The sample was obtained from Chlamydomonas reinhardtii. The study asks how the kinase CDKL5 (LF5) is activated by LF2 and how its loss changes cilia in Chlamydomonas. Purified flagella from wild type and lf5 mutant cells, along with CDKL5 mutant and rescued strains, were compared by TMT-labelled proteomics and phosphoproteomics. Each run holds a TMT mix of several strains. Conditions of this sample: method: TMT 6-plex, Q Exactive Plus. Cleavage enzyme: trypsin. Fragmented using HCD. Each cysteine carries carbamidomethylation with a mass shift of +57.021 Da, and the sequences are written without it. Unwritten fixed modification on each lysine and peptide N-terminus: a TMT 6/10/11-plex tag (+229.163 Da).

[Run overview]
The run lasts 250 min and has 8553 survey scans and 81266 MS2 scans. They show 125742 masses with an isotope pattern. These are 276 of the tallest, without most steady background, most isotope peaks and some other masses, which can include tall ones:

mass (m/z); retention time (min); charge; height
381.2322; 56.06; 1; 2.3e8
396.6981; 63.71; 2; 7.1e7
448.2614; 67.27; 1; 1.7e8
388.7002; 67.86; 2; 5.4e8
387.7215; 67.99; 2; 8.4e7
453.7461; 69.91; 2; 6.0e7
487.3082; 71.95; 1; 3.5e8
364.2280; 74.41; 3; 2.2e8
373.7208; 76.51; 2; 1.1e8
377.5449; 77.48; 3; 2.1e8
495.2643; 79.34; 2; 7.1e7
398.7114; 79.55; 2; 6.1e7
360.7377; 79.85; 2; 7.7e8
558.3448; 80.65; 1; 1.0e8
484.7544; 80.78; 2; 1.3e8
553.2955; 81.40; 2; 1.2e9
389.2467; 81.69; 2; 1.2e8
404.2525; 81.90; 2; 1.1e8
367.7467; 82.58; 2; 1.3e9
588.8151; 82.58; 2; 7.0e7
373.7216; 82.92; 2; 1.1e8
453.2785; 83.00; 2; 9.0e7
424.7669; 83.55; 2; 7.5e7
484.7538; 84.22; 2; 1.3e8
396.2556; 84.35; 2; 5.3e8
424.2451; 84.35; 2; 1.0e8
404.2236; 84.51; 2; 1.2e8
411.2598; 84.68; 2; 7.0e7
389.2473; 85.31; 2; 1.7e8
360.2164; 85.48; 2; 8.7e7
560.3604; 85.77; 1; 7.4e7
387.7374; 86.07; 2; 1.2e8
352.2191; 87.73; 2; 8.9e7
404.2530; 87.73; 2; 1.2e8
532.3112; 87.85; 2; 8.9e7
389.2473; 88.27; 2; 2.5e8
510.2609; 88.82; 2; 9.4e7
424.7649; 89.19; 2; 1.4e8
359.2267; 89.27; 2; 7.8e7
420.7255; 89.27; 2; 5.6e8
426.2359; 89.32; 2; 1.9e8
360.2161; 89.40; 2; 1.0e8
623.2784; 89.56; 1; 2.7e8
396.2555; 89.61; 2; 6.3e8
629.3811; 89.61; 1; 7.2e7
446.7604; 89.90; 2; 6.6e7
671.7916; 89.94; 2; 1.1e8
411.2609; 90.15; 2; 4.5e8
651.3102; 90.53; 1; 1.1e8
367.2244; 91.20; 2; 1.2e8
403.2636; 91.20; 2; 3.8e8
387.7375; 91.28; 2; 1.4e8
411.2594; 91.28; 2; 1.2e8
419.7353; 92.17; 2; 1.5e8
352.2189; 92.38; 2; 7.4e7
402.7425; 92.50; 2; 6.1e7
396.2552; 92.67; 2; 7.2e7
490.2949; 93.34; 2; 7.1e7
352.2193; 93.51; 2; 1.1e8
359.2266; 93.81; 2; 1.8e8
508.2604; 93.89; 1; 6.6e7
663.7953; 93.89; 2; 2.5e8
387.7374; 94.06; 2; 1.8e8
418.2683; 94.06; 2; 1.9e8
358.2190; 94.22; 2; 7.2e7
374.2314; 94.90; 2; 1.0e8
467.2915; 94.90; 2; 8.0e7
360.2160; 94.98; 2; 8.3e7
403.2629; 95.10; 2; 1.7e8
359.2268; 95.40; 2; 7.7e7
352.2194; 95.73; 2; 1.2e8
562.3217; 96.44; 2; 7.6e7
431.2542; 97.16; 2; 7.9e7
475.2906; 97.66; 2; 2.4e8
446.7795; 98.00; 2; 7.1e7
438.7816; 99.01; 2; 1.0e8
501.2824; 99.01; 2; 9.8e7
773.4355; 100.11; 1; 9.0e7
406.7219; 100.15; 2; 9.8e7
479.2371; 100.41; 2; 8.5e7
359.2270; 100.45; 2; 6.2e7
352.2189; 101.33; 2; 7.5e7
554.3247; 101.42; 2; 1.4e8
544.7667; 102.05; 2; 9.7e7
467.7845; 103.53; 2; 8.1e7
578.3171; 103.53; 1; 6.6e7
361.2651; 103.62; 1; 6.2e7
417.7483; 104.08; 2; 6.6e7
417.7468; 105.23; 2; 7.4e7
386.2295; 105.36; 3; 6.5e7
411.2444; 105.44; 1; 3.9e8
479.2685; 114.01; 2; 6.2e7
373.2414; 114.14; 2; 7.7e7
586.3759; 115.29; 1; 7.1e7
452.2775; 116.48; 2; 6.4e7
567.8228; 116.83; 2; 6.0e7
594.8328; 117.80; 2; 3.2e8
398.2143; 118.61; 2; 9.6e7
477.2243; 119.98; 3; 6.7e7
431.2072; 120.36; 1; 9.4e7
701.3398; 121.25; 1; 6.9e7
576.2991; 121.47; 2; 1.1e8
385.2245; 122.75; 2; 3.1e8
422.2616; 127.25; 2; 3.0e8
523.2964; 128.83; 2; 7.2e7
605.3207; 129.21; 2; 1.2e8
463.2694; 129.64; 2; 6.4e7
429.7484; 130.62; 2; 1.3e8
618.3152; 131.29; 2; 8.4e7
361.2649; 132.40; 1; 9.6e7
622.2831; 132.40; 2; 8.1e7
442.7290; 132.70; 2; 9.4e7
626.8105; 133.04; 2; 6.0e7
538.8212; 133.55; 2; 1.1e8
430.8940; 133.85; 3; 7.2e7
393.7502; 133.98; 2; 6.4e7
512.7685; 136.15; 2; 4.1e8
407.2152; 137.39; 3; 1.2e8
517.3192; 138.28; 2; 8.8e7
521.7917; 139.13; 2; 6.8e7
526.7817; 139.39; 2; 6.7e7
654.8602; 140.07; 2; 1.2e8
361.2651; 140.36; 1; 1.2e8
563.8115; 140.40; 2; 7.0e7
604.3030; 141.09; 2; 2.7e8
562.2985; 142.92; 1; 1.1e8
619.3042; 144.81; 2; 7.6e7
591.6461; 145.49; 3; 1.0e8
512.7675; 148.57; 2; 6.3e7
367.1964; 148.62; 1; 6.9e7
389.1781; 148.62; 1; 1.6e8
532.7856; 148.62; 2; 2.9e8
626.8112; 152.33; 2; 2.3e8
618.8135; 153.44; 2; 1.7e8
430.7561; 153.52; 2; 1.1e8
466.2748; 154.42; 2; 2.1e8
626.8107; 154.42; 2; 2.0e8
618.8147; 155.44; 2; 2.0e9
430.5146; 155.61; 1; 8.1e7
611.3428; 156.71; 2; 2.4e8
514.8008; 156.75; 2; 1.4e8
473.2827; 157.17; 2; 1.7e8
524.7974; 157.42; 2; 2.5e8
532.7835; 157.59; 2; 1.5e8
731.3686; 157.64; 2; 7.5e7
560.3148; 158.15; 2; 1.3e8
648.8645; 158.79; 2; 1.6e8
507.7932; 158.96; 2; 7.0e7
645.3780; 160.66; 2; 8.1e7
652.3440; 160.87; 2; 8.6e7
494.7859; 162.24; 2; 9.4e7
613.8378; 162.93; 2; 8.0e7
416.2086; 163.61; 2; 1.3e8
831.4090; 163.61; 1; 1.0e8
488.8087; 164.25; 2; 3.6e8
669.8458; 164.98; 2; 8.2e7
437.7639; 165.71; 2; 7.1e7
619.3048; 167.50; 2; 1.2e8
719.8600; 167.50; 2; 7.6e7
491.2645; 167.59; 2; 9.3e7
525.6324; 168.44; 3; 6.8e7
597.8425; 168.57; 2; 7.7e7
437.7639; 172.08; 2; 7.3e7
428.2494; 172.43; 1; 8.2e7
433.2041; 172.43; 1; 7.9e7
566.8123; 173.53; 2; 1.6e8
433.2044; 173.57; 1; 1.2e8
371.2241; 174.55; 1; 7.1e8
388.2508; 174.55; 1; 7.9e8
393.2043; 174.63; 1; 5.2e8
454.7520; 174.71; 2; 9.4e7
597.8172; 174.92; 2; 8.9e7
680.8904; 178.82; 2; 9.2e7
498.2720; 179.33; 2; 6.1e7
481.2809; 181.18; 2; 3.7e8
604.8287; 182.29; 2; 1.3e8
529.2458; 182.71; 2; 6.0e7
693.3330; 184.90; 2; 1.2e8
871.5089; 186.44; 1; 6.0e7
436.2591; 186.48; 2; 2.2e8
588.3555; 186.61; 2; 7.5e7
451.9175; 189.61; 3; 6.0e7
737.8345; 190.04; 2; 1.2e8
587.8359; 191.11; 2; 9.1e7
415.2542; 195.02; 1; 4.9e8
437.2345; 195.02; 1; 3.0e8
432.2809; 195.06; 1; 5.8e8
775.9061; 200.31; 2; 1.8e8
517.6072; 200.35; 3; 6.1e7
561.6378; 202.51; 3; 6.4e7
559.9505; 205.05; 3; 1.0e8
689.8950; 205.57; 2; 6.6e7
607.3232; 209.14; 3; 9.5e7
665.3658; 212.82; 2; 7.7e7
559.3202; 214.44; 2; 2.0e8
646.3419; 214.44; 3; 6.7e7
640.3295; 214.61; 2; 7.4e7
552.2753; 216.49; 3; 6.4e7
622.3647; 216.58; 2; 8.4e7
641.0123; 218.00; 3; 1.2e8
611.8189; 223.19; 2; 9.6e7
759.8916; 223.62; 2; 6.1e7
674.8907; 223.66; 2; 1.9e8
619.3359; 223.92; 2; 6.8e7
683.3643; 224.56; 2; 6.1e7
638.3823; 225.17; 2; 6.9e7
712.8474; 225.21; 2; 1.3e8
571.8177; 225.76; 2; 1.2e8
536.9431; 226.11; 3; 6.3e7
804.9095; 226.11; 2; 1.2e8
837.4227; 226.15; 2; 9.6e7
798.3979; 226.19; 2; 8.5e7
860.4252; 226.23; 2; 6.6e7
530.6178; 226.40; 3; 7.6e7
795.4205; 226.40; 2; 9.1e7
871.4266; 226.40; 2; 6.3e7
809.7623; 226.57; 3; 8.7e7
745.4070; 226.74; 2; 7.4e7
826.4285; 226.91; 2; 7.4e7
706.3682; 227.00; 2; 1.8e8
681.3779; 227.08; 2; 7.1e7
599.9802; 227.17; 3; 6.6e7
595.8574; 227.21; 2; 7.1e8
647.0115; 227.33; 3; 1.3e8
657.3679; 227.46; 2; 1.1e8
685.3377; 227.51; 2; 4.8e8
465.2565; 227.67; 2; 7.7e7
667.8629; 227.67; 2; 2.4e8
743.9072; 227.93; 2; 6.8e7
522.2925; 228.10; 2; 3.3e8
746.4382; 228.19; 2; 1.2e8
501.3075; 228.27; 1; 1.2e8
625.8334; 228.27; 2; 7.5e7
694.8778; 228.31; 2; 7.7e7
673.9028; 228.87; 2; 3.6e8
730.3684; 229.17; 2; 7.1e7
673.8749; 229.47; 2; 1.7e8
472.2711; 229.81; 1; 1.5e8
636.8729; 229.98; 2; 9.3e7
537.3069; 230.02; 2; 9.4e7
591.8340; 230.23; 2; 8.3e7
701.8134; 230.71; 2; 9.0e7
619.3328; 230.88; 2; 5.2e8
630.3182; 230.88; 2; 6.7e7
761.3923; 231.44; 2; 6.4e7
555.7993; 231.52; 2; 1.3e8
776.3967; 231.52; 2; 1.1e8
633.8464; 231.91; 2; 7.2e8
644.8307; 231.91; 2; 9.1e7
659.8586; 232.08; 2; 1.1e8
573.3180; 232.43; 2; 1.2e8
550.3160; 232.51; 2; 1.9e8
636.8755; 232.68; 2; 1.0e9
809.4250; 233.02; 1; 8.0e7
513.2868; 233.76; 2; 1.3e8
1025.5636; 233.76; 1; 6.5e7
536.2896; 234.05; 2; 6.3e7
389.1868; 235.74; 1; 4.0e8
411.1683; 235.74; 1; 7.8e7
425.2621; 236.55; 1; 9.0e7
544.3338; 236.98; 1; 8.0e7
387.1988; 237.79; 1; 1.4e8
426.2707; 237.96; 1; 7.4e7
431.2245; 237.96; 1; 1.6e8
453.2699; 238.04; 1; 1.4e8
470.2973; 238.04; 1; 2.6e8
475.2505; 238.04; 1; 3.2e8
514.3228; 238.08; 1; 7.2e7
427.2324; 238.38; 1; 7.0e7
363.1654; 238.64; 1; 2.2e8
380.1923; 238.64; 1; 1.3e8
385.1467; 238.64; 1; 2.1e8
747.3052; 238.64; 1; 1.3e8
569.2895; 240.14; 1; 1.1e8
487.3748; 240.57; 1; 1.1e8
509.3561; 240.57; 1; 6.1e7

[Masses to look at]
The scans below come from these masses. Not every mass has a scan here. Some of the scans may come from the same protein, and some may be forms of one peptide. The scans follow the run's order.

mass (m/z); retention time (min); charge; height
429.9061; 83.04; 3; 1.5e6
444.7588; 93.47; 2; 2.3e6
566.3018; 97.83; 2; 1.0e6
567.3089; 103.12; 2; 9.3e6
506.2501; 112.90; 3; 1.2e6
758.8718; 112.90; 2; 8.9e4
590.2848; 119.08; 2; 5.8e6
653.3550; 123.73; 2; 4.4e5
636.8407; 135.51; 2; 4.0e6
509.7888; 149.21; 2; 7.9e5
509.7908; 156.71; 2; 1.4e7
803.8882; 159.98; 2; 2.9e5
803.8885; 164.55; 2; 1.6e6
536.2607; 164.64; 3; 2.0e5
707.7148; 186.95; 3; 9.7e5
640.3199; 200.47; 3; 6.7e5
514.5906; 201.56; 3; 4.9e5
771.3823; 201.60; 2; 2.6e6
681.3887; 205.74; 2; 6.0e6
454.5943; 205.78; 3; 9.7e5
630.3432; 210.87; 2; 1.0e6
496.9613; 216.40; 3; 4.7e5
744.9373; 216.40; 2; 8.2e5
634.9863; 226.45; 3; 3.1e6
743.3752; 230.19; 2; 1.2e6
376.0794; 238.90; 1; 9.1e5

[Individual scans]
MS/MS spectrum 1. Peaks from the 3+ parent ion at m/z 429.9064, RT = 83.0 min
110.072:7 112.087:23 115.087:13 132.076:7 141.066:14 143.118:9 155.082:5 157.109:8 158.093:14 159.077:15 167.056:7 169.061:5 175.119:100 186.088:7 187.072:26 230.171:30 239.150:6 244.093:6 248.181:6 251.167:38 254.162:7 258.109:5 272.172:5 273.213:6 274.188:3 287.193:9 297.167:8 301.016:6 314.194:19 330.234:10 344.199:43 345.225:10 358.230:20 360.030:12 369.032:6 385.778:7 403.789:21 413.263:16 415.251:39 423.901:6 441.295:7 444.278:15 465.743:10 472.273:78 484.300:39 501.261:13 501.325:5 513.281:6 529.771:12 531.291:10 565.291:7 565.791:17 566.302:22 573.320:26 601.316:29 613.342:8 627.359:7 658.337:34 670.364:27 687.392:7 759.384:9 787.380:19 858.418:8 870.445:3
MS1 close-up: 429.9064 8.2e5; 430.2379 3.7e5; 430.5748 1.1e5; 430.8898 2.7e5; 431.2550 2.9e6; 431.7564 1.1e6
Hits:
1. GAGGEGEAVRR - 0.90
Fragment assignments: 175.119 y1, 472.273 b4, 344.199 y6^2, 484.300 y4-17, 415.251 b3, 251.167 y4^2, 658.337 b6, 230.171 whole tag, 601.316 b5, 670.364 y6-17, 573.320 a5, 187.072 int. GE, 112.087 R-17 immonium, 358.230 b2, 787.380 b7, 314.194 y2-17, 413.263 y3-17, 444.278 a4, 159.077 int. GE-28, 158.093 y1-17, 501.261 y10^2, 465.743 y9^2, 330.234 a2, 759.384 a7, 287.193 b1, 858.418 b8, 613.342 y5-17, 157.109 y1-18, 687.392 y6, 186.088 int. AGG, 423.901 parent-18^3, 244.093 int. GGE, 169.061 int. GE-18, 258.109 int. GEA, 501.325 y4

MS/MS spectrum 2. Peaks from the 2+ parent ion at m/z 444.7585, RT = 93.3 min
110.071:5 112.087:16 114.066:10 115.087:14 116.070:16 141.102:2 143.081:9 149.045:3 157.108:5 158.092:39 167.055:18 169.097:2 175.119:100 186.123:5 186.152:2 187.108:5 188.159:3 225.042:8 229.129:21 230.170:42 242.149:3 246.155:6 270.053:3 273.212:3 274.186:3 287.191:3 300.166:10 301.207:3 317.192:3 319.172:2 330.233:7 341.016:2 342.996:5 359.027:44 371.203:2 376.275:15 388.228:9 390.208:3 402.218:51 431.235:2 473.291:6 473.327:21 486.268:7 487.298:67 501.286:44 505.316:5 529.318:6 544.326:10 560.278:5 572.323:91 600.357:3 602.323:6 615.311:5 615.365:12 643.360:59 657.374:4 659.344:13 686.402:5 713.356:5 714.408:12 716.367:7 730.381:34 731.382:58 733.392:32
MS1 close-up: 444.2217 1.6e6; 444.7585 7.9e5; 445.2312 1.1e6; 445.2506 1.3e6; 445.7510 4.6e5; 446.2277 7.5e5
Hits:
1. GDVAAAR - 0.99
Fragment assignments: 175.119 y1, 572.323 b4, 487.298 y5, 643.360 b5, 402.218 b2, 501.286 b3, 230.170 whole tag, 158.092 y1-17, 229.129 y2-17, 112.087 R-17 immonium, 115.087 int. AA-28, 615.365 a5, 544.326 a4, 300.166 y3-17, 143.081 int. AA, 388.228 y4, 473.291 a3, 246.155 y2, 602.323 y6, 157.108 y1-18, 287.191 b1, 317.192 y3, 242.149 int. VAA, 371.203 y4-17

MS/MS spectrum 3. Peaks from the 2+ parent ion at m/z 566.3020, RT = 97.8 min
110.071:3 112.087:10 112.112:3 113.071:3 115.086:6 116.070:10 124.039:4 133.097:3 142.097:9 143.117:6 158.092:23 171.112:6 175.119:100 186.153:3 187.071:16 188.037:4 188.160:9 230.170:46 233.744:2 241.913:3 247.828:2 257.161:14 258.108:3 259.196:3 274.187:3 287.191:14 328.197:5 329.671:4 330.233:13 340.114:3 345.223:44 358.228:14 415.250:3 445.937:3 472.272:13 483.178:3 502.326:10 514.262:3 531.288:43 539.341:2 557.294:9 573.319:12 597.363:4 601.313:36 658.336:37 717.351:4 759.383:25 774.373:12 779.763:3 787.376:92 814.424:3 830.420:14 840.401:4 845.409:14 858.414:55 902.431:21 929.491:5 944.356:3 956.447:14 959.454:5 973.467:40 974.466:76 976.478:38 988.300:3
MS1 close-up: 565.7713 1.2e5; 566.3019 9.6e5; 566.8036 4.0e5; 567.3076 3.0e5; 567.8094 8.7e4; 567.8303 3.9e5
Relative to scan 1, the neutral mass is about 156.11 Da lighter. Recurring here: that scan's b2, b3, b4, b5, b6, b7, b8 and y1. Moved by the same mass: that scan's y4 to 345.223 (y3 here), y6 to 531.288 (y5 here).
Hits:
1. GAGGEGEAVR - 0.99
Fragment assignments: 175.119 y1, 787.376 b7, 858.414 b8, 230.170 whole tag, 345.223 y3, 531.288 y5, 658.336 b6, 601.313 b5, 759.383 a7, 158.092 y1-17, 187.071 int. GE, 287.191 b1, 358.228 b2, 845.409 y9, 257.161 y2-17, 830.420 a8, 330.233 a2, 472.272 b4, 774.373 y8, 573.319 a5, 112.087 R-17 immonium, 557.294 parent-18^2, 143.117 int. AV-28, 171.112 int. AV, 328.197 y3-17, 840.401 b8-18, 717.351 y7, 258.108 int. GEA, 259.196 a1, 274.187 y2, 514.262 y5-17, 415.250 b3

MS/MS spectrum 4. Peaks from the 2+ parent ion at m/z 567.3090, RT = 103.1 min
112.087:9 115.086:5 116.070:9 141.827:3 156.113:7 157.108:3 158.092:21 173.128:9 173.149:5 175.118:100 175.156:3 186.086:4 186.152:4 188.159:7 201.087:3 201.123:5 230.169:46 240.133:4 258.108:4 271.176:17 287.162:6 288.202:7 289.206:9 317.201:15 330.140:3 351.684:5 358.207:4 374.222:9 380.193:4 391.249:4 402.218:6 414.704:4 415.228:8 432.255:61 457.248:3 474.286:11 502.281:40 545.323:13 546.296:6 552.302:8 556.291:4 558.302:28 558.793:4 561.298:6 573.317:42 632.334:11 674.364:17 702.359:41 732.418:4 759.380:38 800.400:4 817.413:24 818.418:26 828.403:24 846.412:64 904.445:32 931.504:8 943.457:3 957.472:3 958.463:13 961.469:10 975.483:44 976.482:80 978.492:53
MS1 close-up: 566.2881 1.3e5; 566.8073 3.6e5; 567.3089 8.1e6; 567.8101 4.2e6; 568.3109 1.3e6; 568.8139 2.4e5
Hits:
1. SGQAEGSIR - 0.99
Fragment assignments: 175.118 y1, 846.412 b7, 432.255 y4, 230.169 whole tag, 573.317 b4, 702.359 b5, 502.281 b3, 759.380 b6, 558.302 parent-18^2, 818.418 a7, 828.403 b7-18, 817.413 y8, 158.092 y1-17, 674.364 a5, 271.176 y2-17, 317.201 b1, 545.323 a4, 474.286 a3, 632.334 y6, 112.087 R-17 immonium, 173.128 int. SI-28, 289.206 a1, 374.222 b2, 415.228 y4-17, 288.202 y2, 561.298 y5, 201.123 int. SI, 358.207 y3-17, 558.793 parent-17^2, 258.108 int. AEG, 556.291 b4-17, 186.086 int. GQ, 201.087 int. AE, 157.108 y1-18

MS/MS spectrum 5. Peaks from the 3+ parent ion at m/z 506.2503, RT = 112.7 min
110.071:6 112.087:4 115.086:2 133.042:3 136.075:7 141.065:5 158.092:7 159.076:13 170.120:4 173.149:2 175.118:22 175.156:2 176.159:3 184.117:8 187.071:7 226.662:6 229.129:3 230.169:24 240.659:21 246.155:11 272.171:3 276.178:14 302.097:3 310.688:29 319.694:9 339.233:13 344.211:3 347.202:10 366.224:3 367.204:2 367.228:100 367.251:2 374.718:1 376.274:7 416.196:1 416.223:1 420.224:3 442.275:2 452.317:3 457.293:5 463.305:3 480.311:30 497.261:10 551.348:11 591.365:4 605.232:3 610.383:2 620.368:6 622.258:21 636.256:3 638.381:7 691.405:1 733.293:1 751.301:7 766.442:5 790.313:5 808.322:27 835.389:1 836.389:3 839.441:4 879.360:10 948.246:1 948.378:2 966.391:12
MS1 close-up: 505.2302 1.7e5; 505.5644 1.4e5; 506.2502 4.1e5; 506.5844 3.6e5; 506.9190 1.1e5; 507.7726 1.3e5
Hits:
1. HLASAGEDCTAR - 0.99
Fragment assignments: 367.228 b1, 480.311 b2, 310.688 b4-18^2, 808.322 y7, 230.169 whole tag, 175.118 y1, 622.258 y5, 240.659 b2^2, 276.178 b3^2, 339.233 a1, 159.076 int. AS, 966.391 y9, 551.348 b3, 246.155 y2, 879.360 y8, 347.202 y3, 319.694 b4^2, 184.117 b1^2, 158.092 y1-17, 751.301 y6, 638.381 b4, 187.071 int. GE, 110.071 H immonium, 620.368 b4-18, 141.065 int. AS-18, 766.442 b6, 790.313 y7-18, 112.087 R-17 immonium, 133.042 C(cam) immonium, 229.129 y2-17, 302.097 int. GED, 452.317 a2, 605.232 y5-17, 610.383 a4, 948.378 y9-18, 691.405 b5-18, 733.293 y6-18, 374.718 b6-18^2

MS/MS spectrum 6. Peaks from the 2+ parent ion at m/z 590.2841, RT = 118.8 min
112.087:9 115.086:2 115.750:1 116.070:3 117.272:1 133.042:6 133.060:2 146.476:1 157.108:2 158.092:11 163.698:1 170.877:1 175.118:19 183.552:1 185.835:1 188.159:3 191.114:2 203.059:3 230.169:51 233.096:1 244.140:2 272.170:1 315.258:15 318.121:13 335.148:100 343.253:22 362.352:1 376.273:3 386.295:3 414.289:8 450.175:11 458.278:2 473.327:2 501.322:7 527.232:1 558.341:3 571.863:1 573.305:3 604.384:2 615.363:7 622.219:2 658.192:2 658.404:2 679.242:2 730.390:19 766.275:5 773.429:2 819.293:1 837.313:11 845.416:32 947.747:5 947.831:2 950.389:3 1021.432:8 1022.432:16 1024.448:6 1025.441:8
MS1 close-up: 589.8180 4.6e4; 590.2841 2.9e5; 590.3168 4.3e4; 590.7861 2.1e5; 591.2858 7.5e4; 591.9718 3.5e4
Hits:
1. LASGGDDCR - 0.99
Fragment assignments: 335.148 y2, 230.169 whole tag, 845.416 b7, 343.253 b1, 175.118 y1, 730.390 b6, 315.258 a1, 318.121 y2-17, 837.313 y8, 158.092 y1-17, 450.175 y3, 112.087 R-17 immonium, 414.289 b2, 615.363 b5, 501.322 b3, 133.042 C(cam) immonium, 766.275 y7, 558.341 b4, 386.295 a2, 157.108 y1-18, 679.242 y6, 473.327 a3, 622.219 y5, 819.293 y8-18

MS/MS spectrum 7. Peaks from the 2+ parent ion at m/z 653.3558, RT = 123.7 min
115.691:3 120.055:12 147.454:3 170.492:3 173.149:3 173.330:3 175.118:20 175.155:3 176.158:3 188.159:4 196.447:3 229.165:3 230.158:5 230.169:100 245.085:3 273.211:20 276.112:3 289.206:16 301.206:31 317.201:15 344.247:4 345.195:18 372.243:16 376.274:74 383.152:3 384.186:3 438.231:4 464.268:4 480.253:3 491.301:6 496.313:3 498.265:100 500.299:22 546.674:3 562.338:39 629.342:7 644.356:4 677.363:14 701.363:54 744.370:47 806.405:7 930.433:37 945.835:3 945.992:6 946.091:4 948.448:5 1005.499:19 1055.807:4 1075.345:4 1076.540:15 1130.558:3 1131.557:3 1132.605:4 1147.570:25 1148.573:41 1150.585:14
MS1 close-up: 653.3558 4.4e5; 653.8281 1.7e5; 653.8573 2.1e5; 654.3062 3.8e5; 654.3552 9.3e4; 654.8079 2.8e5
Hits:
1. AAQEDADK - 0.99
Fragment assignments: 230.169 whole tag, 376.274 y1, 744.370 b5, 562.338 y3, 930.433 b7, 301.206 b1, 500.299 b3, 273.211 a1, 1005.499 y7, 372.243 b2, 677.363 y4, 806.405 y5, 629.342 b4, 491.301 y2, 344.247 a2

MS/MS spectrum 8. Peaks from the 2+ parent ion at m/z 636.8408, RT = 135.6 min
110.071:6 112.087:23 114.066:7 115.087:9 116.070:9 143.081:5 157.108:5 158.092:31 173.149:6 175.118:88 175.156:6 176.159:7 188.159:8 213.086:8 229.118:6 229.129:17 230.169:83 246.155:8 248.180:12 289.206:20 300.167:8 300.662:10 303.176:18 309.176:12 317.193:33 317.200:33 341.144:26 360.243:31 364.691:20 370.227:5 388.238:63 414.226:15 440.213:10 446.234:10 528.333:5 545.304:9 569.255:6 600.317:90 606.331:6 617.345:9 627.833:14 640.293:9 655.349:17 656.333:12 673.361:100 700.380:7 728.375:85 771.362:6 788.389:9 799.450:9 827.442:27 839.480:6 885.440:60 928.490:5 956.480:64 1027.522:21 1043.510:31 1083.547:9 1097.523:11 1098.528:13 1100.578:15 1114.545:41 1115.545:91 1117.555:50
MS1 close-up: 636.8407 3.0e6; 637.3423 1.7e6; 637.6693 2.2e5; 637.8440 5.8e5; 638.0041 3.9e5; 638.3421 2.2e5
Hits:
1. SAPDQVEAAR - 0.99
Fragment assignments: 673.361 y6, 600.317 b4, 175.118 y1, 728.375 b5, 230.169 whole tag, 956.480 b7, 388.238 b2, 885.440 y8, 317.193 y3, 317.200 b1, 360.243 a2, 158.092 y1-17, 827.442 b6, 341.144 int. PDQ, 112.087 R-17 immonium, 1027.522 b8, 289.206 a1, 655.349 y6-18, 229.129 y2-17, 627.833 parent-18^2, 656.333 y6-17, 446.234 y4, 440.213 int. PDQV, 799.450 a6, 545.304 y5, 640.293 int. PDQVEA, 115.087 int. AA-28, 788.389 y7, 213.086 int. PD, 300.167 y3-17, 246.155 y2, 700.380 a5, 229.118 int. VE, 569.255 int. PDQVE, 771.362 y7-17, 370.227 b2-18, 157.108 y1-18, 143.081 int. AA, 928.490 a7

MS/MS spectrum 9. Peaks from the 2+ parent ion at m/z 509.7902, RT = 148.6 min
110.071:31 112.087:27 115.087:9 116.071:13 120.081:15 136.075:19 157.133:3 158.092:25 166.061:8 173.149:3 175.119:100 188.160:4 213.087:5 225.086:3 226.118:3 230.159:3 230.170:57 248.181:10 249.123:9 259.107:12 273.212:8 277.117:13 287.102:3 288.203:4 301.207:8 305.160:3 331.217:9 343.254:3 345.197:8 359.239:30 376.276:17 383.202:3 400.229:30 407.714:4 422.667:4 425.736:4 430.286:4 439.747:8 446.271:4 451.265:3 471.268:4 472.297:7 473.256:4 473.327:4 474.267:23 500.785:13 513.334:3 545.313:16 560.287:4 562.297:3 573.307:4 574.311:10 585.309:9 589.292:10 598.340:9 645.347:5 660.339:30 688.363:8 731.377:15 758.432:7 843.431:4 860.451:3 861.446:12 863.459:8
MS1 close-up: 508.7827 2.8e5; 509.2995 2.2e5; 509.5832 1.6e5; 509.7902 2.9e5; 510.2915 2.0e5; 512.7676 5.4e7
Hits:
1. TVDDAIR - 0.99
Fragment assignments: 175.119 y1, 230.170 whole tag, 660.339 b4, 359.239 y3, 112.087 R-17 immonium, 158.092 y1-17, 474.267 y4, 545.313 b3, 731.377 b5, 500.785 parent-18^2, 589.292 y5, 331.217 b1, 688.363 y6, 288.203 y2, 430.286 b2

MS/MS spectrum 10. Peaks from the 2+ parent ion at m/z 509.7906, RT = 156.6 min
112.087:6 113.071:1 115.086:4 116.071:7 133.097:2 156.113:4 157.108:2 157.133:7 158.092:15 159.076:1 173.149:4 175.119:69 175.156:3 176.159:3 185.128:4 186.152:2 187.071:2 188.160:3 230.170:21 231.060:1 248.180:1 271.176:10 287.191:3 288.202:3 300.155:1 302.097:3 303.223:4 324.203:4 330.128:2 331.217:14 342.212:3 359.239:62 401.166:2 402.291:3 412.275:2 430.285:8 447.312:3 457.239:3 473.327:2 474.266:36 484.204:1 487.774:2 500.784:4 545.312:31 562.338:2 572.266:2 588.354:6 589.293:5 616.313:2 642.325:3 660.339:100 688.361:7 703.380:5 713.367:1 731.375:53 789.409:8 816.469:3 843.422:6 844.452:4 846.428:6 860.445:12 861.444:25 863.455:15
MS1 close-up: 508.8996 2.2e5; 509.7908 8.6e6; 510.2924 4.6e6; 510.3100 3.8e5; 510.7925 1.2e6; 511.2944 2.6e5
The same precursor as scan 9, but 8 min later. Recurring here: scan 9's b4, b5, y1, y2, y3, y4, y5 and y6.
Hits:
1. TVDDAIR - 0.99
Fragment assignments: 660.339 b4, 175.119 y1, 359.239 y3, 731.375 b5, 474.266 y4, 545.312 b3, 230.170 whole tag, 158.092 y1-17, 331.217 b1, 271.176 y2-17, 430.285 b2, 688.361 y6, 157.133 int. AI-28, 112.087 R-17 immonium, 703.380 a5, 589.293 y5, 844.452 b6, 500.784 parent-18^2, 185.128 int. AI, 303.223 a1, 342.212 y3-17, 288.202 y2, 816.469 a6, 457.239 y4-17, 302.097 int. DDA, 402.291 a2, 642.325 b4-18, 572.266 y5-17, 157.108 y1-18, 330.128 int. VDD, 412.275 b2-18, 401.166 int. VDDA, 187.071 int. DA, 713.367 b5-18, 159.076 int. DA-28, 231.060 int. DD, 300.155 int. DAI

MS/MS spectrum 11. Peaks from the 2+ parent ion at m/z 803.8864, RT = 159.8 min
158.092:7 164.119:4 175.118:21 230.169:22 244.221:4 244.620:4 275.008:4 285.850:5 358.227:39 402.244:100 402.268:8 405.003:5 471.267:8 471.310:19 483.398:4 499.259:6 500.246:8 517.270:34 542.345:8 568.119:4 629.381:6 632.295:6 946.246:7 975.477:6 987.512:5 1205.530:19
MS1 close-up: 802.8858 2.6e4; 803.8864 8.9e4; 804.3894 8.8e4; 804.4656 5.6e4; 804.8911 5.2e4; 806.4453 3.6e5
Hits:
1. QLASCGEDDGAVR - 0.99
Fragment assignments: 402.244 y4, 358.227 b1, 517.270 y5, 230.169 whole tag, 175.118 y1, 471.310 b2, 1205.530 b9, 542.345 b3, 500.246 y5-17, 158.092 y1-17, 975.477 b7, 499.259 y5-18, 629.381 b4, 632.295 y6

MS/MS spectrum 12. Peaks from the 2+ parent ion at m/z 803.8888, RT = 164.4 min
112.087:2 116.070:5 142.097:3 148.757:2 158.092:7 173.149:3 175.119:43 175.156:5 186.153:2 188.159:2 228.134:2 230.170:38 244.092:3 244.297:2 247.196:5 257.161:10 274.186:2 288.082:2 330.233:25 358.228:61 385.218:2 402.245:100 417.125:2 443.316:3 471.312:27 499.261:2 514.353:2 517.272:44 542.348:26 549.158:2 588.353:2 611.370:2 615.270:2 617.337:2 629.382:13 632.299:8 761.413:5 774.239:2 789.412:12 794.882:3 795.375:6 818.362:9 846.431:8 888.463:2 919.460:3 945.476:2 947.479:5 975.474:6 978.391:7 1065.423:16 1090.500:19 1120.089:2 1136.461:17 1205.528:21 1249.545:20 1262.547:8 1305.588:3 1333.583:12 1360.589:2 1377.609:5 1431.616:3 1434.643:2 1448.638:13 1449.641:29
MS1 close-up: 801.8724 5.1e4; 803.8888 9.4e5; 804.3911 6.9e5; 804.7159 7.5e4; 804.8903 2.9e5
The same precursor as scan 11, but 5 min later. Recurring here: that scan's b3, b4, b7, b9, y1, y4, y5 and y6.
Hits:
1. QLASCGEDDGAVR - 0.99
Fragment assignments: 402.245 y4, 358.228 b1, 517.272 y5, 175.119 y1, 230.170 whole tag, 471.312 b2, 542.348 b3, 330.233 a1, 1205.528 b9, 1249.545 y12, 1090.500 b8, 1136.461 y11, 1065.423 y10, 629.382 b4, 1333.583 b11, 789.412 b5, 257.161 y2-17, 818.362 y8, 846.431 b6, 1262.547 b10, 632.299 y6, 158.092 y1-17, 978.391 y9, 795.375 parent-17^2, 975.474 b7, 947.479 a7, 761.413 a5, 794.882 parent-18^2, 443.316 a2, 244.092 int. DGA, 1305.588 a11, 274.186 y2, 288.082 int. DDG, 385.218 y4-17, 611.370 b4-18, 615.270 y6-17, 417.125 int. GEDD, 514.353 a3, 112.087 R-17 immonium, 228.134 int. GAV, 499.261 y5-18

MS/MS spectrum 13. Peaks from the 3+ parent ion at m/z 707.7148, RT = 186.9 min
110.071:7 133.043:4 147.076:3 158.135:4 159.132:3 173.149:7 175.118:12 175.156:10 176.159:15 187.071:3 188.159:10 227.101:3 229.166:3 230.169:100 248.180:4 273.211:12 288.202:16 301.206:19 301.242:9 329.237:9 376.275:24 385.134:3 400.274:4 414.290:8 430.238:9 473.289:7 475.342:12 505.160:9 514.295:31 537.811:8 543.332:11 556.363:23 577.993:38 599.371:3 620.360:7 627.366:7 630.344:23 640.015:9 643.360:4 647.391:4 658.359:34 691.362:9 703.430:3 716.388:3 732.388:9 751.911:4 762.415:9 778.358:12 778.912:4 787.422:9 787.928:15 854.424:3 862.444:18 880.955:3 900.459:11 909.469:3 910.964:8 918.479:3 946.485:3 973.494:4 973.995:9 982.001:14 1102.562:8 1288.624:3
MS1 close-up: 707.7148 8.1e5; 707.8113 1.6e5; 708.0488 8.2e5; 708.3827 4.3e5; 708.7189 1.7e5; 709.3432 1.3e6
Hits:
1. ALEDEKDKDGEGQ - 0.75
Fragment assignments: 230.169 whole tag, 658.359 b4, 630.344 b7^2, 301.206 b1, 862.444 y6, 273.211 a1, 543.332 b3, 732.388 y9^2, 414.290 b2, 910.964 y12^2, 187.071 y2-17, 854.424 y11^2, 147.076 y1

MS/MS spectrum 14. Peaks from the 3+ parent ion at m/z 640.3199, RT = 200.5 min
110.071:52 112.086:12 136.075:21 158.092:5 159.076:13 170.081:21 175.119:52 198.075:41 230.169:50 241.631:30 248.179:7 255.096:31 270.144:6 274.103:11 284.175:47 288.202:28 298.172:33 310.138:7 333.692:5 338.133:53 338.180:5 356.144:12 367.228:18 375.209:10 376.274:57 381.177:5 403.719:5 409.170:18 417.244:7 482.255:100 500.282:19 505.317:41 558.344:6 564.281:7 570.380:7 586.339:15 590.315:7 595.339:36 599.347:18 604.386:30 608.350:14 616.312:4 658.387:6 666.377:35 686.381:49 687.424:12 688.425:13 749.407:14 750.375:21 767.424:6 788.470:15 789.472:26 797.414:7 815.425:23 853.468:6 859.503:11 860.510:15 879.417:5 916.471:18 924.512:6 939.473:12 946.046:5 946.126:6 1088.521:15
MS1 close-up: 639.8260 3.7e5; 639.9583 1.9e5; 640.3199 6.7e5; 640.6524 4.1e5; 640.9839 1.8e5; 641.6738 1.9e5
Hits:
1. HDLATGDTESVM[+15.9949]ELR - 0.99
Fragment assignments: 482.255 b2, 175.119 y1, 110.071 H immonium, 230.169 whole tag, 686.381 y6-64, 595.339 b3, 666.377 b4, 298.172 b3^2, 241.631 b2^2, 288.202 y2, 815.425 y7-64, 750.375 y6, 500.282 y4-64, 916.471 y8-64, 599.347 y5-64, 367.228 b1, 1088.521 y10-64, 749.407 b5-18, 939.473 b7, 112.086 R-17 immonium, 274.103 int. TGD, 375.209 b5-18^2, 564.281 y4, 417.244 y3, 767.424 b5, 879.417 y7, 403.719 b6-18^2, 333.692 b4^2, 158.092 y1-17

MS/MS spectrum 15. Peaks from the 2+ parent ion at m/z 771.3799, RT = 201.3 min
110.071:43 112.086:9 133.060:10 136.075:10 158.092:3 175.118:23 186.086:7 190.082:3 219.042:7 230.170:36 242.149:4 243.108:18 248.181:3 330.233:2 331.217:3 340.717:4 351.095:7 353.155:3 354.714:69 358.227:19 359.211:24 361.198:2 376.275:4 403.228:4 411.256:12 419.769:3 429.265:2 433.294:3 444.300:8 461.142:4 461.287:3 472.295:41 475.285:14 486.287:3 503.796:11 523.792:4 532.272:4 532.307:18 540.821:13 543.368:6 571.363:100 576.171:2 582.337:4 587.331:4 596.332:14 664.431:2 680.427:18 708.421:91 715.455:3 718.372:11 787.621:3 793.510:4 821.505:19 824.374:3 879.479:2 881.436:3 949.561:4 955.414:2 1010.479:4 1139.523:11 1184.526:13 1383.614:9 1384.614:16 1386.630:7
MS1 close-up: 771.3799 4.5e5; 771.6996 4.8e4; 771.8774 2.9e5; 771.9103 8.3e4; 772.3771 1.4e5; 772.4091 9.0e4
Hits:
1. QAGTMYEEVER - 0.99
Fragment assignments: 230.170 whole tag, 175.118 y1, 358.227 b1, 1184.526 y10, 411.256 b2-18, 718.372 b5, 1139.523 b8, 136.075 Y immonium, 112.086 R-17 immonium, 587.331 b4, 403.228 y3, 1010.479 b7, 532.272 y4, 486.287 b3, 824.374 y6, 158.092 y1-17, 881.436 b6, 330.233 a1, 429.265 b2, 955.414 y7

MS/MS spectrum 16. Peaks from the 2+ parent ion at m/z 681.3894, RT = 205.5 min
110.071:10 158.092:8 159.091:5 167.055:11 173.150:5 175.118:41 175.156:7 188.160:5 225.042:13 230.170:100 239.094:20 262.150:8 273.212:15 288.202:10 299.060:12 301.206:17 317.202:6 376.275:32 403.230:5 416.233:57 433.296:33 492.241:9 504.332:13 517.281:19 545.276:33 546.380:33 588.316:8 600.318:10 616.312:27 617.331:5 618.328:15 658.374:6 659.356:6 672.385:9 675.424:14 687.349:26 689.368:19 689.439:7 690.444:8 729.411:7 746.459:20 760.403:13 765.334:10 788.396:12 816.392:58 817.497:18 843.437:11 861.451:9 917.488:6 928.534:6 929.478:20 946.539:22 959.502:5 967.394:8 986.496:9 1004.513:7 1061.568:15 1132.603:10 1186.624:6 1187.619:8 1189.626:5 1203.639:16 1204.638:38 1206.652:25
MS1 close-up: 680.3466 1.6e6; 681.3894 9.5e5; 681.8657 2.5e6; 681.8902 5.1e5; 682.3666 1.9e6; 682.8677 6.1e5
Hits:
1. ADEAAELGK - 0.99
Fragment assignments: 230.170 whole tag, 816.392 b6, 416.233 b2, 545.276 b3, 546.380 y3, 433.296 y2, 376.275 y1, 616.312 b4, 687.349 b5, 946.539 y7, 929.478 b7, 746.459 y5, 517.281 a3, 817.497 y6, 301.206 b1, 1061.568 y8, 273.212 a1, 675.424 y4, 788.396 a6, 672.385 parent-18^2, 986.496 b8, 588.316 a4, 928.534 y7-18, 659.356 a5
Looks chimeric with: SEATAATLTSDASDTESR, charge 3, m/z 681.33; its peaks: 175.118 y1, 262.150 y2, 492.241 y4, 618.328 b4, 689.368 b5, 760.403 b6, 765.334 y7, 861.451 b7, 967.394 y9

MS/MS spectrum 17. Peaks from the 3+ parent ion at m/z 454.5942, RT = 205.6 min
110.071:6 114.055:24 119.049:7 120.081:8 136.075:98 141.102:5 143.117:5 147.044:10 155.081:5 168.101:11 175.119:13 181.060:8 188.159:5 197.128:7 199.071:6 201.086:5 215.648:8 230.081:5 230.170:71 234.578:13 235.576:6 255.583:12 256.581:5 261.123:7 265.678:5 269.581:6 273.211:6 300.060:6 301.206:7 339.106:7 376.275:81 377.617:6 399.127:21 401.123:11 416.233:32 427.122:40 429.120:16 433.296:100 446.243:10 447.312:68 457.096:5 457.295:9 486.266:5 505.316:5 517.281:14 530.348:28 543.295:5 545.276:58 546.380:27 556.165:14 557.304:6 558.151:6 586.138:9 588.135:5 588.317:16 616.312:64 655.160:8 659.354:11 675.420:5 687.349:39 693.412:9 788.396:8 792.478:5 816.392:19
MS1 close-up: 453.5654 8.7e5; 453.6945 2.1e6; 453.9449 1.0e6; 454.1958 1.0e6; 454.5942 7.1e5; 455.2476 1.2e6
The same neutral mass as scan 16, in a different charge state and at about the same time. Shared peaks include scan 16's b3, b4, b5, b6, y1, y2, y3 and y4.
Hits:
1. ADEAAELGK - 0.99
Fragment assignments: 433.296 y2, 376.275 y1, 230.170 whole tag, 616.312 b4, 545.276 b3, 687.349 b5, 416.233 b2, 546.380 y3, 816.392 b6, 588.317 a4, 517.281 a3, 659.354 a5, 788.396 a6, 301.206 b1, 273.211 a1, 675.420 y4

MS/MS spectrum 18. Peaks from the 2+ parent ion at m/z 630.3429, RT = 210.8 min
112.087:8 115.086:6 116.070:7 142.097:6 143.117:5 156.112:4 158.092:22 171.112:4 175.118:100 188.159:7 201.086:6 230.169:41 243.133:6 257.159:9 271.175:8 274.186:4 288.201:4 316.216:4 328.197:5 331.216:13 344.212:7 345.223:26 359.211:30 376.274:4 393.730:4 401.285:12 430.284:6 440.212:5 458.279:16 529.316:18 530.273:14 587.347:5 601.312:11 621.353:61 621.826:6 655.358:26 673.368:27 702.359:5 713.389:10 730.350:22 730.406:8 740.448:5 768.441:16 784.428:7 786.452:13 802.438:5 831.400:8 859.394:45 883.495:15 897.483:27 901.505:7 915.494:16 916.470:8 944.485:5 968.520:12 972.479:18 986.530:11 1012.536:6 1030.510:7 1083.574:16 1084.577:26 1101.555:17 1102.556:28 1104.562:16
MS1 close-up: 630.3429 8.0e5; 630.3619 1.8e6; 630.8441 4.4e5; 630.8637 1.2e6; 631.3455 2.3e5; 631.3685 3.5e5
Hits:
1. NGEAEELLR - 0.99
Fragment assignments: 175.118 y1, 859.394 b6, 230.169 whole tag, 730.350 b5, 158.092 y1-17, 972.479 b7, 530.273 b3, 401.285 y3, 601.312 b4, 916.470 y8, 730.406 y6, 112.087 R-17 immonium, 271.175 y2-17, 831.400 a6, 344.212 b1, 621.826 parent-17^2, 702.359 a5, 944.485 a7, 288.201 y2, 316.216 a1

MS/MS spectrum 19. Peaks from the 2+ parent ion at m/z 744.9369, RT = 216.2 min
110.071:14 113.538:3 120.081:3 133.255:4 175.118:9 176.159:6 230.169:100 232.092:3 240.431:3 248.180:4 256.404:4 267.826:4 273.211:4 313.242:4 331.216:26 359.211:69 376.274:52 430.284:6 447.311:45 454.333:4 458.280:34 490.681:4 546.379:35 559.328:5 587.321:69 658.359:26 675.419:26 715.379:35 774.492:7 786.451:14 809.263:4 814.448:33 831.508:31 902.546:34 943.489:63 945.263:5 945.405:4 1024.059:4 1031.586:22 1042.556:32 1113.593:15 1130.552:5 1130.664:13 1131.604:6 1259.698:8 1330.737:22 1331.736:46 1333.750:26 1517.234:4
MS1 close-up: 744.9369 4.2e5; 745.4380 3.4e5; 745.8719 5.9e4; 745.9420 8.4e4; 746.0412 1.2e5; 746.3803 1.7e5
Hits:
1. EVEAGVEVAK - 0.99
Fragment assignments: 230.169 whole tag, 587.321 b3, 359.211 b1, 943.489 b7, 376.274 y1, 447.311 y2, 715.379 b5, 546.379 y3, 458.280 b2, 902.546 y7, 814.448 b6, 1042.556 b8, 831.508 y6, 675.419 y4, 658.359 b4, 331.216 a1, 1031.586 y8, 1113.593 b9, 786.451 a6, 1130.664 y9, 774.492 y5, 430.284 a2, 559.328 a3

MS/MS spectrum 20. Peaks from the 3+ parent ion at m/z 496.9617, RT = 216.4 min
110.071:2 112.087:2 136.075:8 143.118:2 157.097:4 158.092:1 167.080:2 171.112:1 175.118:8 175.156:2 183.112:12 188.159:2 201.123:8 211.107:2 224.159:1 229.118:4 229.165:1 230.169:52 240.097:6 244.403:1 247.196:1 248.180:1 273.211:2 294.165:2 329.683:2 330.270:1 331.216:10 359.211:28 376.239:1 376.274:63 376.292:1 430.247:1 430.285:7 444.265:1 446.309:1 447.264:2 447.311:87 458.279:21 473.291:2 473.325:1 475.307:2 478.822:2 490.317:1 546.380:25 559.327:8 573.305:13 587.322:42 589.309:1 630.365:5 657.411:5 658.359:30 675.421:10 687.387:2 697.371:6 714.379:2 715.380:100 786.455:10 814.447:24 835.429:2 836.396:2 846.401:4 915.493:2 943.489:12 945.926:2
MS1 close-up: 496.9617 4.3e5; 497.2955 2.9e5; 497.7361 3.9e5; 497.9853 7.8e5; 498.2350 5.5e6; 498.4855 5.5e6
Same neutral mass as scan 19, at another charge and at about the same time. The peaks in common include that scan's b4, b5, b6, b7, y1, y2, y3 and y4.
Hits:
1. EVEAGVEVAK - 0.99
Fragment assignments: 715.380 b5, 447.311 y2, 376.274 y1, 230.169 whole tag, 587.322 b3, 658.359 b4, 359.211 b1, 546.380 y3, 814.447 b6, 458.279 b2, 943.489 b7, 675.421 y4, 331.216 a1, 786.455 a6, 201.123 int. VE-28, 559.327 a3, 430.285 a2, 697.371 b5-18, 657.411 y4-18, 630.365 a4, 157.097 int. GV, 229.118 int. VE, 915.493 a7, 687.387 a5, 143.118 int. VA-28, 211.107 int. VE-18, 171.112 int. VA, 224.159 y2^2

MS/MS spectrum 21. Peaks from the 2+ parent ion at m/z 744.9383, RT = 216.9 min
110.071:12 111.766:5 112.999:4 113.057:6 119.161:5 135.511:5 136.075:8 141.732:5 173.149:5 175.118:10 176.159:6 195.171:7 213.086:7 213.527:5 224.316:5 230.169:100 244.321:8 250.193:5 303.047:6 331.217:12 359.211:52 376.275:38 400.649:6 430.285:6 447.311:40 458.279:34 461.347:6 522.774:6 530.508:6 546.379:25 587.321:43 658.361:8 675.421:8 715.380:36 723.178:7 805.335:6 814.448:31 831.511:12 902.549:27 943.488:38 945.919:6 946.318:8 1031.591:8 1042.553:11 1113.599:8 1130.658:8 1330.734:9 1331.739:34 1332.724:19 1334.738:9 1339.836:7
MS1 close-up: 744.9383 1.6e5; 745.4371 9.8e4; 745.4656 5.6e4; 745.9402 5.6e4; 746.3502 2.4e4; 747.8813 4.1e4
The same neutral mass as scan 20, in a different charge state and at about the same time. The peaks in common include that scan's b4, b5, b6, b7, y1, y2, y3 and y4.
Hits:
1. EVEAGVEVAK - 0.99
Fragment assignments: 230.169 whole tag, 359.211 b1, 587.321 b3, 447.311 y2, 376.275 y1, 943.488 b7, 715.380 b5, 458.279 b2, 814.448 b6, 902.549 y7, 546.379 y3, 831.511 y6, 331.217 a1, 1042.553 b8, 1113.599 b9, 658.361 b4, 1031.591 y8, 675.421 y4, 1130.658 y9, 430.285 a2

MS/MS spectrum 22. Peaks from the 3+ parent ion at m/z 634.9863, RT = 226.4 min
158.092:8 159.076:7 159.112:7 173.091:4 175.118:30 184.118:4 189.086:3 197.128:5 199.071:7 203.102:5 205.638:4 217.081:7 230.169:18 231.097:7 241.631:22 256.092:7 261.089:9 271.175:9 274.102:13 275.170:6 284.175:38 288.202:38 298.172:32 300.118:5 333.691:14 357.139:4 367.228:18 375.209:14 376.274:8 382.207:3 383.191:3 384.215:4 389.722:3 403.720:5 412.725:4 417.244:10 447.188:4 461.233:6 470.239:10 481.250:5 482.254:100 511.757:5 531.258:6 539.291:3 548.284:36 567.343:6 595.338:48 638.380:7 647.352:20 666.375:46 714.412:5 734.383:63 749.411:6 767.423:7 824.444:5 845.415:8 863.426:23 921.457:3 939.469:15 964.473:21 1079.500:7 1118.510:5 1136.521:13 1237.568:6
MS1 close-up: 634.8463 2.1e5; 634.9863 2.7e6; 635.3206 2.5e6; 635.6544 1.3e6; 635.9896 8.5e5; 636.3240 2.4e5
Compared with scan 14, this peptide measures about 16.00 Da lighter. Recurring here: scan 14's b3^2, b4, b4^2, b5, b7, y1, y2 and y3. Shifted by that mass: that scan's y4 to 548.284, y6 to 734.383, y7 to 863.426.
Hits:
1. HDLATGDTESVMELR - 0.99
Fragment assignments: 482.254 b2, 734.383 y6, 595.338 b3, 666.375 b4, 288.202 y2, 548.284 y4, 298.172 b3^2, 175.118 y1, 863.426 y7, 241.631 b2^2, 964.473 y8, 647.352 y5, 367.228 b1, 230.169 whole tag, 939.469 b7, 333.691 b4^2, 375.209 b5-18^2, 1136.521 y10, 274.102 int. TGD, 417.244 y3, 470.239 b7^2, 271.175 y2-17, 261.089 int. ME, 845.415 y7-18, 158.092 y1-17, 638.380 a4, 767.423 b5, 1079.500 y9, 159.076 int. TG, 217.081 int. DT, 199.071 int. DT-18, 256.092 int. TGD-18, 231.097 int. TE, 567.343 a3, 749.411 b5-18, 461.233 b7-18^2, 1237.568 y11, 531.258 y4-17, 511.757 b8-18^2, 824.444 b6, 403.720 b6-18^2, 203.102 int. TE-28, 1118.510 y10-18, 184.118 b1^2, 412.725 b6^2, 447.188 int. ESVM, 384.215 b5^2, 173.091 int. AT, 189.086 int. DT-28, 921.457 b7-18

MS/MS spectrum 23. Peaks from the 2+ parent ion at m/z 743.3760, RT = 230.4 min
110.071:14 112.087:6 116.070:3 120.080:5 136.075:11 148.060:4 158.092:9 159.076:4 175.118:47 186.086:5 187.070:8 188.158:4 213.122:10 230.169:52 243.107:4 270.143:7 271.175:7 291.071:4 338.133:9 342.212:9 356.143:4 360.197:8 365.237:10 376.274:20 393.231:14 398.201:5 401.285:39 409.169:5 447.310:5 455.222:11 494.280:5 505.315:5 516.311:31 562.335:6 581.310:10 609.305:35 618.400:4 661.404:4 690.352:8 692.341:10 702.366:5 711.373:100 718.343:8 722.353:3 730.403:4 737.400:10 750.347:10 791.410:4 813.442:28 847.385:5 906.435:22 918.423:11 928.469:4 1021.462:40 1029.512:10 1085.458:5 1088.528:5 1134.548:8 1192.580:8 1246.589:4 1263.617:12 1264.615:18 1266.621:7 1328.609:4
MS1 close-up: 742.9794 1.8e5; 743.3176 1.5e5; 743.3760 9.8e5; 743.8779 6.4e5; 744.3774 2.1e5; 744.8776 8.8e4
Hits:
1. YTDM[+15.9949]VDDLIR - 0.99
Fragment assignments: 711.373 parent-64^2, 230.169 whole tag, 175.118 y1, 1021.462 b7-64, 401.285 y3, 609.305 b3, 516.311 y4, 813.442 y7-64, 906.435 b6-64, 393.231 b1, 136.075 Y immonium, 692.341 b4-64, 1029.512 y9-64, 581.310 a3, 365.237 a1, 158.092 y1-17, 1134.548 b8-64, 271.175 y2-17, 112.087 R-17 immonium, 1085.458 b7, 494.280 b2, 791.410 b5-64, 730.403 y6, 928.469 y8-64

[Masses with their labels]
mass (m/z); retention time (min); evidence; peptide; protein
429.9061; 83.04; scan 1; GAGGEGEAVRR; Uncharacterized protein (A0A2K3CT72)
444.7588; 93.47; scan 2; GDVAAAR; Uncharacterized protein (A0A2K3CT72)
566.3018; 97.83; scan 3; GAGGEGEAVR; Uncharacterized protein (A0A2K3CT72)
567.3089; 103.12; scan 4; SGQAEGSIR; Uncharacterized protein (A0A2K3CT72)
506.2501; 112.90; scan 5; HLASAGEDCTAR; NACHT domain-containing protein (A0A2K3CQG1)
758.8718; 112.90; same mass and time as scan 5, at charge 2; HLASAGEDCTAR; NACHT domain-containing protein (A0A2K3CQG1)
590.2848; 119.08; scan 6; LASGGDDCR; NACHT domain-containing protein (A0A2K3CQG1)
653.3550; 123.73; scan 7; AAQEDADK; BRO1 domain-containing protein (A0A2K3E4X9)
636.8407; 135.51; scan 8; SAPDQVEAAR; Uncharacterized protein (A0A2K3CT72)
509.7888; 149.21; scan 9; TVDDAIR; Uncharacterized protein (A0A2K3CT72)
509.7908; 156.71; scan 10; TVDDAIR; Uncharacterized protein (A0A2K3CT72)
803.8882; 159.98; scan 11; QLASCGEDDGAVR; NACHT domain-containing protein (A0A2K3CQG1)
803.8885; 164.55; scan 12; QLASCGEDDGAVR; NACHT domain-containing protein (A0A2K3CQG1)
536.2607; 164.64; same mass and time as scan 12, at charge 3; QLASCGEDDGAVR; NACHT domain-containing protein (A0A2K3CQG1)
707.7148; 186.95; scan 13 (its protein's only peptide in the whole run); ALEDEKDKDGEGQ (uncertain); Uncharacterized protein (A8J6H1), if the peptide is right (rests on one peptide)
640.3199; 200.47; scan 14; HDLATGDTESVM[+15.9949]ELR; NACHT domain-containing protein (A0A2K3CQG1)
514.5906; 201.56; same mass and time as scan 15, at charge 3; QAGTMYEEVER; BRO1 domain-containing protein (A0A2K3E4X9)
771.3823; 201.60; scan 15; QAGTMYEEVER; BRO1 domain-containing protein (A0A2K3E4X9)
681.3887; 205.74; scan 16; ADEAAELGK; Uncharacterized protein (A0A2K3CT72)
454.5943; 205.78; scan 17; ADEAAELGK; Uncharacterized protein (A0A2K3CT72)
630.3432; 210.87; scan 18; NGEAEELLR; Uncharacterized protein (A0A2K3CT72)
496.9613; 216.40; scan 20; EVEAGVEVAK; NACHT domain-containing protein (A0A2K3CQG1)
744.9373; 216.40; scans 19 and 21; EVEAGVEVAK; NACHT domain-containing protein (A0A2K3CQG1)
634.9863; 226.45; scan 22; HDLATGDTESVMELR; NACHT domain-containing protein (A0A2K3CQG1)
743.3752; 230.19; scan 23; YTDM[+15.9949]VDDLIR; BRO1 domain-containing protein (A0A2K3E4X9)
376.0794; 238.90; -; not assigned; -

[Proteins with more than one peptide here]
- Scans 1, 2, 3, 4, 8, 9, 10, 16, 17 and 18: 8 peptides of Uncharacterized protein (CHLRE_16g656200v5, A0A2K3CT72). These scans cover residues 20-28, 159-165, 250-260, 359-367, 483-489, 569-577 and 1521-1530 of its 1546 residues.
- Scans 5, 6, 11, 12, 14, 19, 20, 21 and 22: 5 peptides of NACHT domain-containing protein (CHLRE_17g723450v5, A0A2K3CQG1). These scans cover residues 1026-1038, 1108-1116, 1192-1203, 1212-1221 and 1253-1267 of its 1807 residues.
- Scans 7, 15 and 23: 3 peptides of BRO1 domain-containing protein (CHLRE_01g004350v5, A0A2K3E4X9). These scans cover residues 217-227, 375-384 and 720-727 of its 893 residues.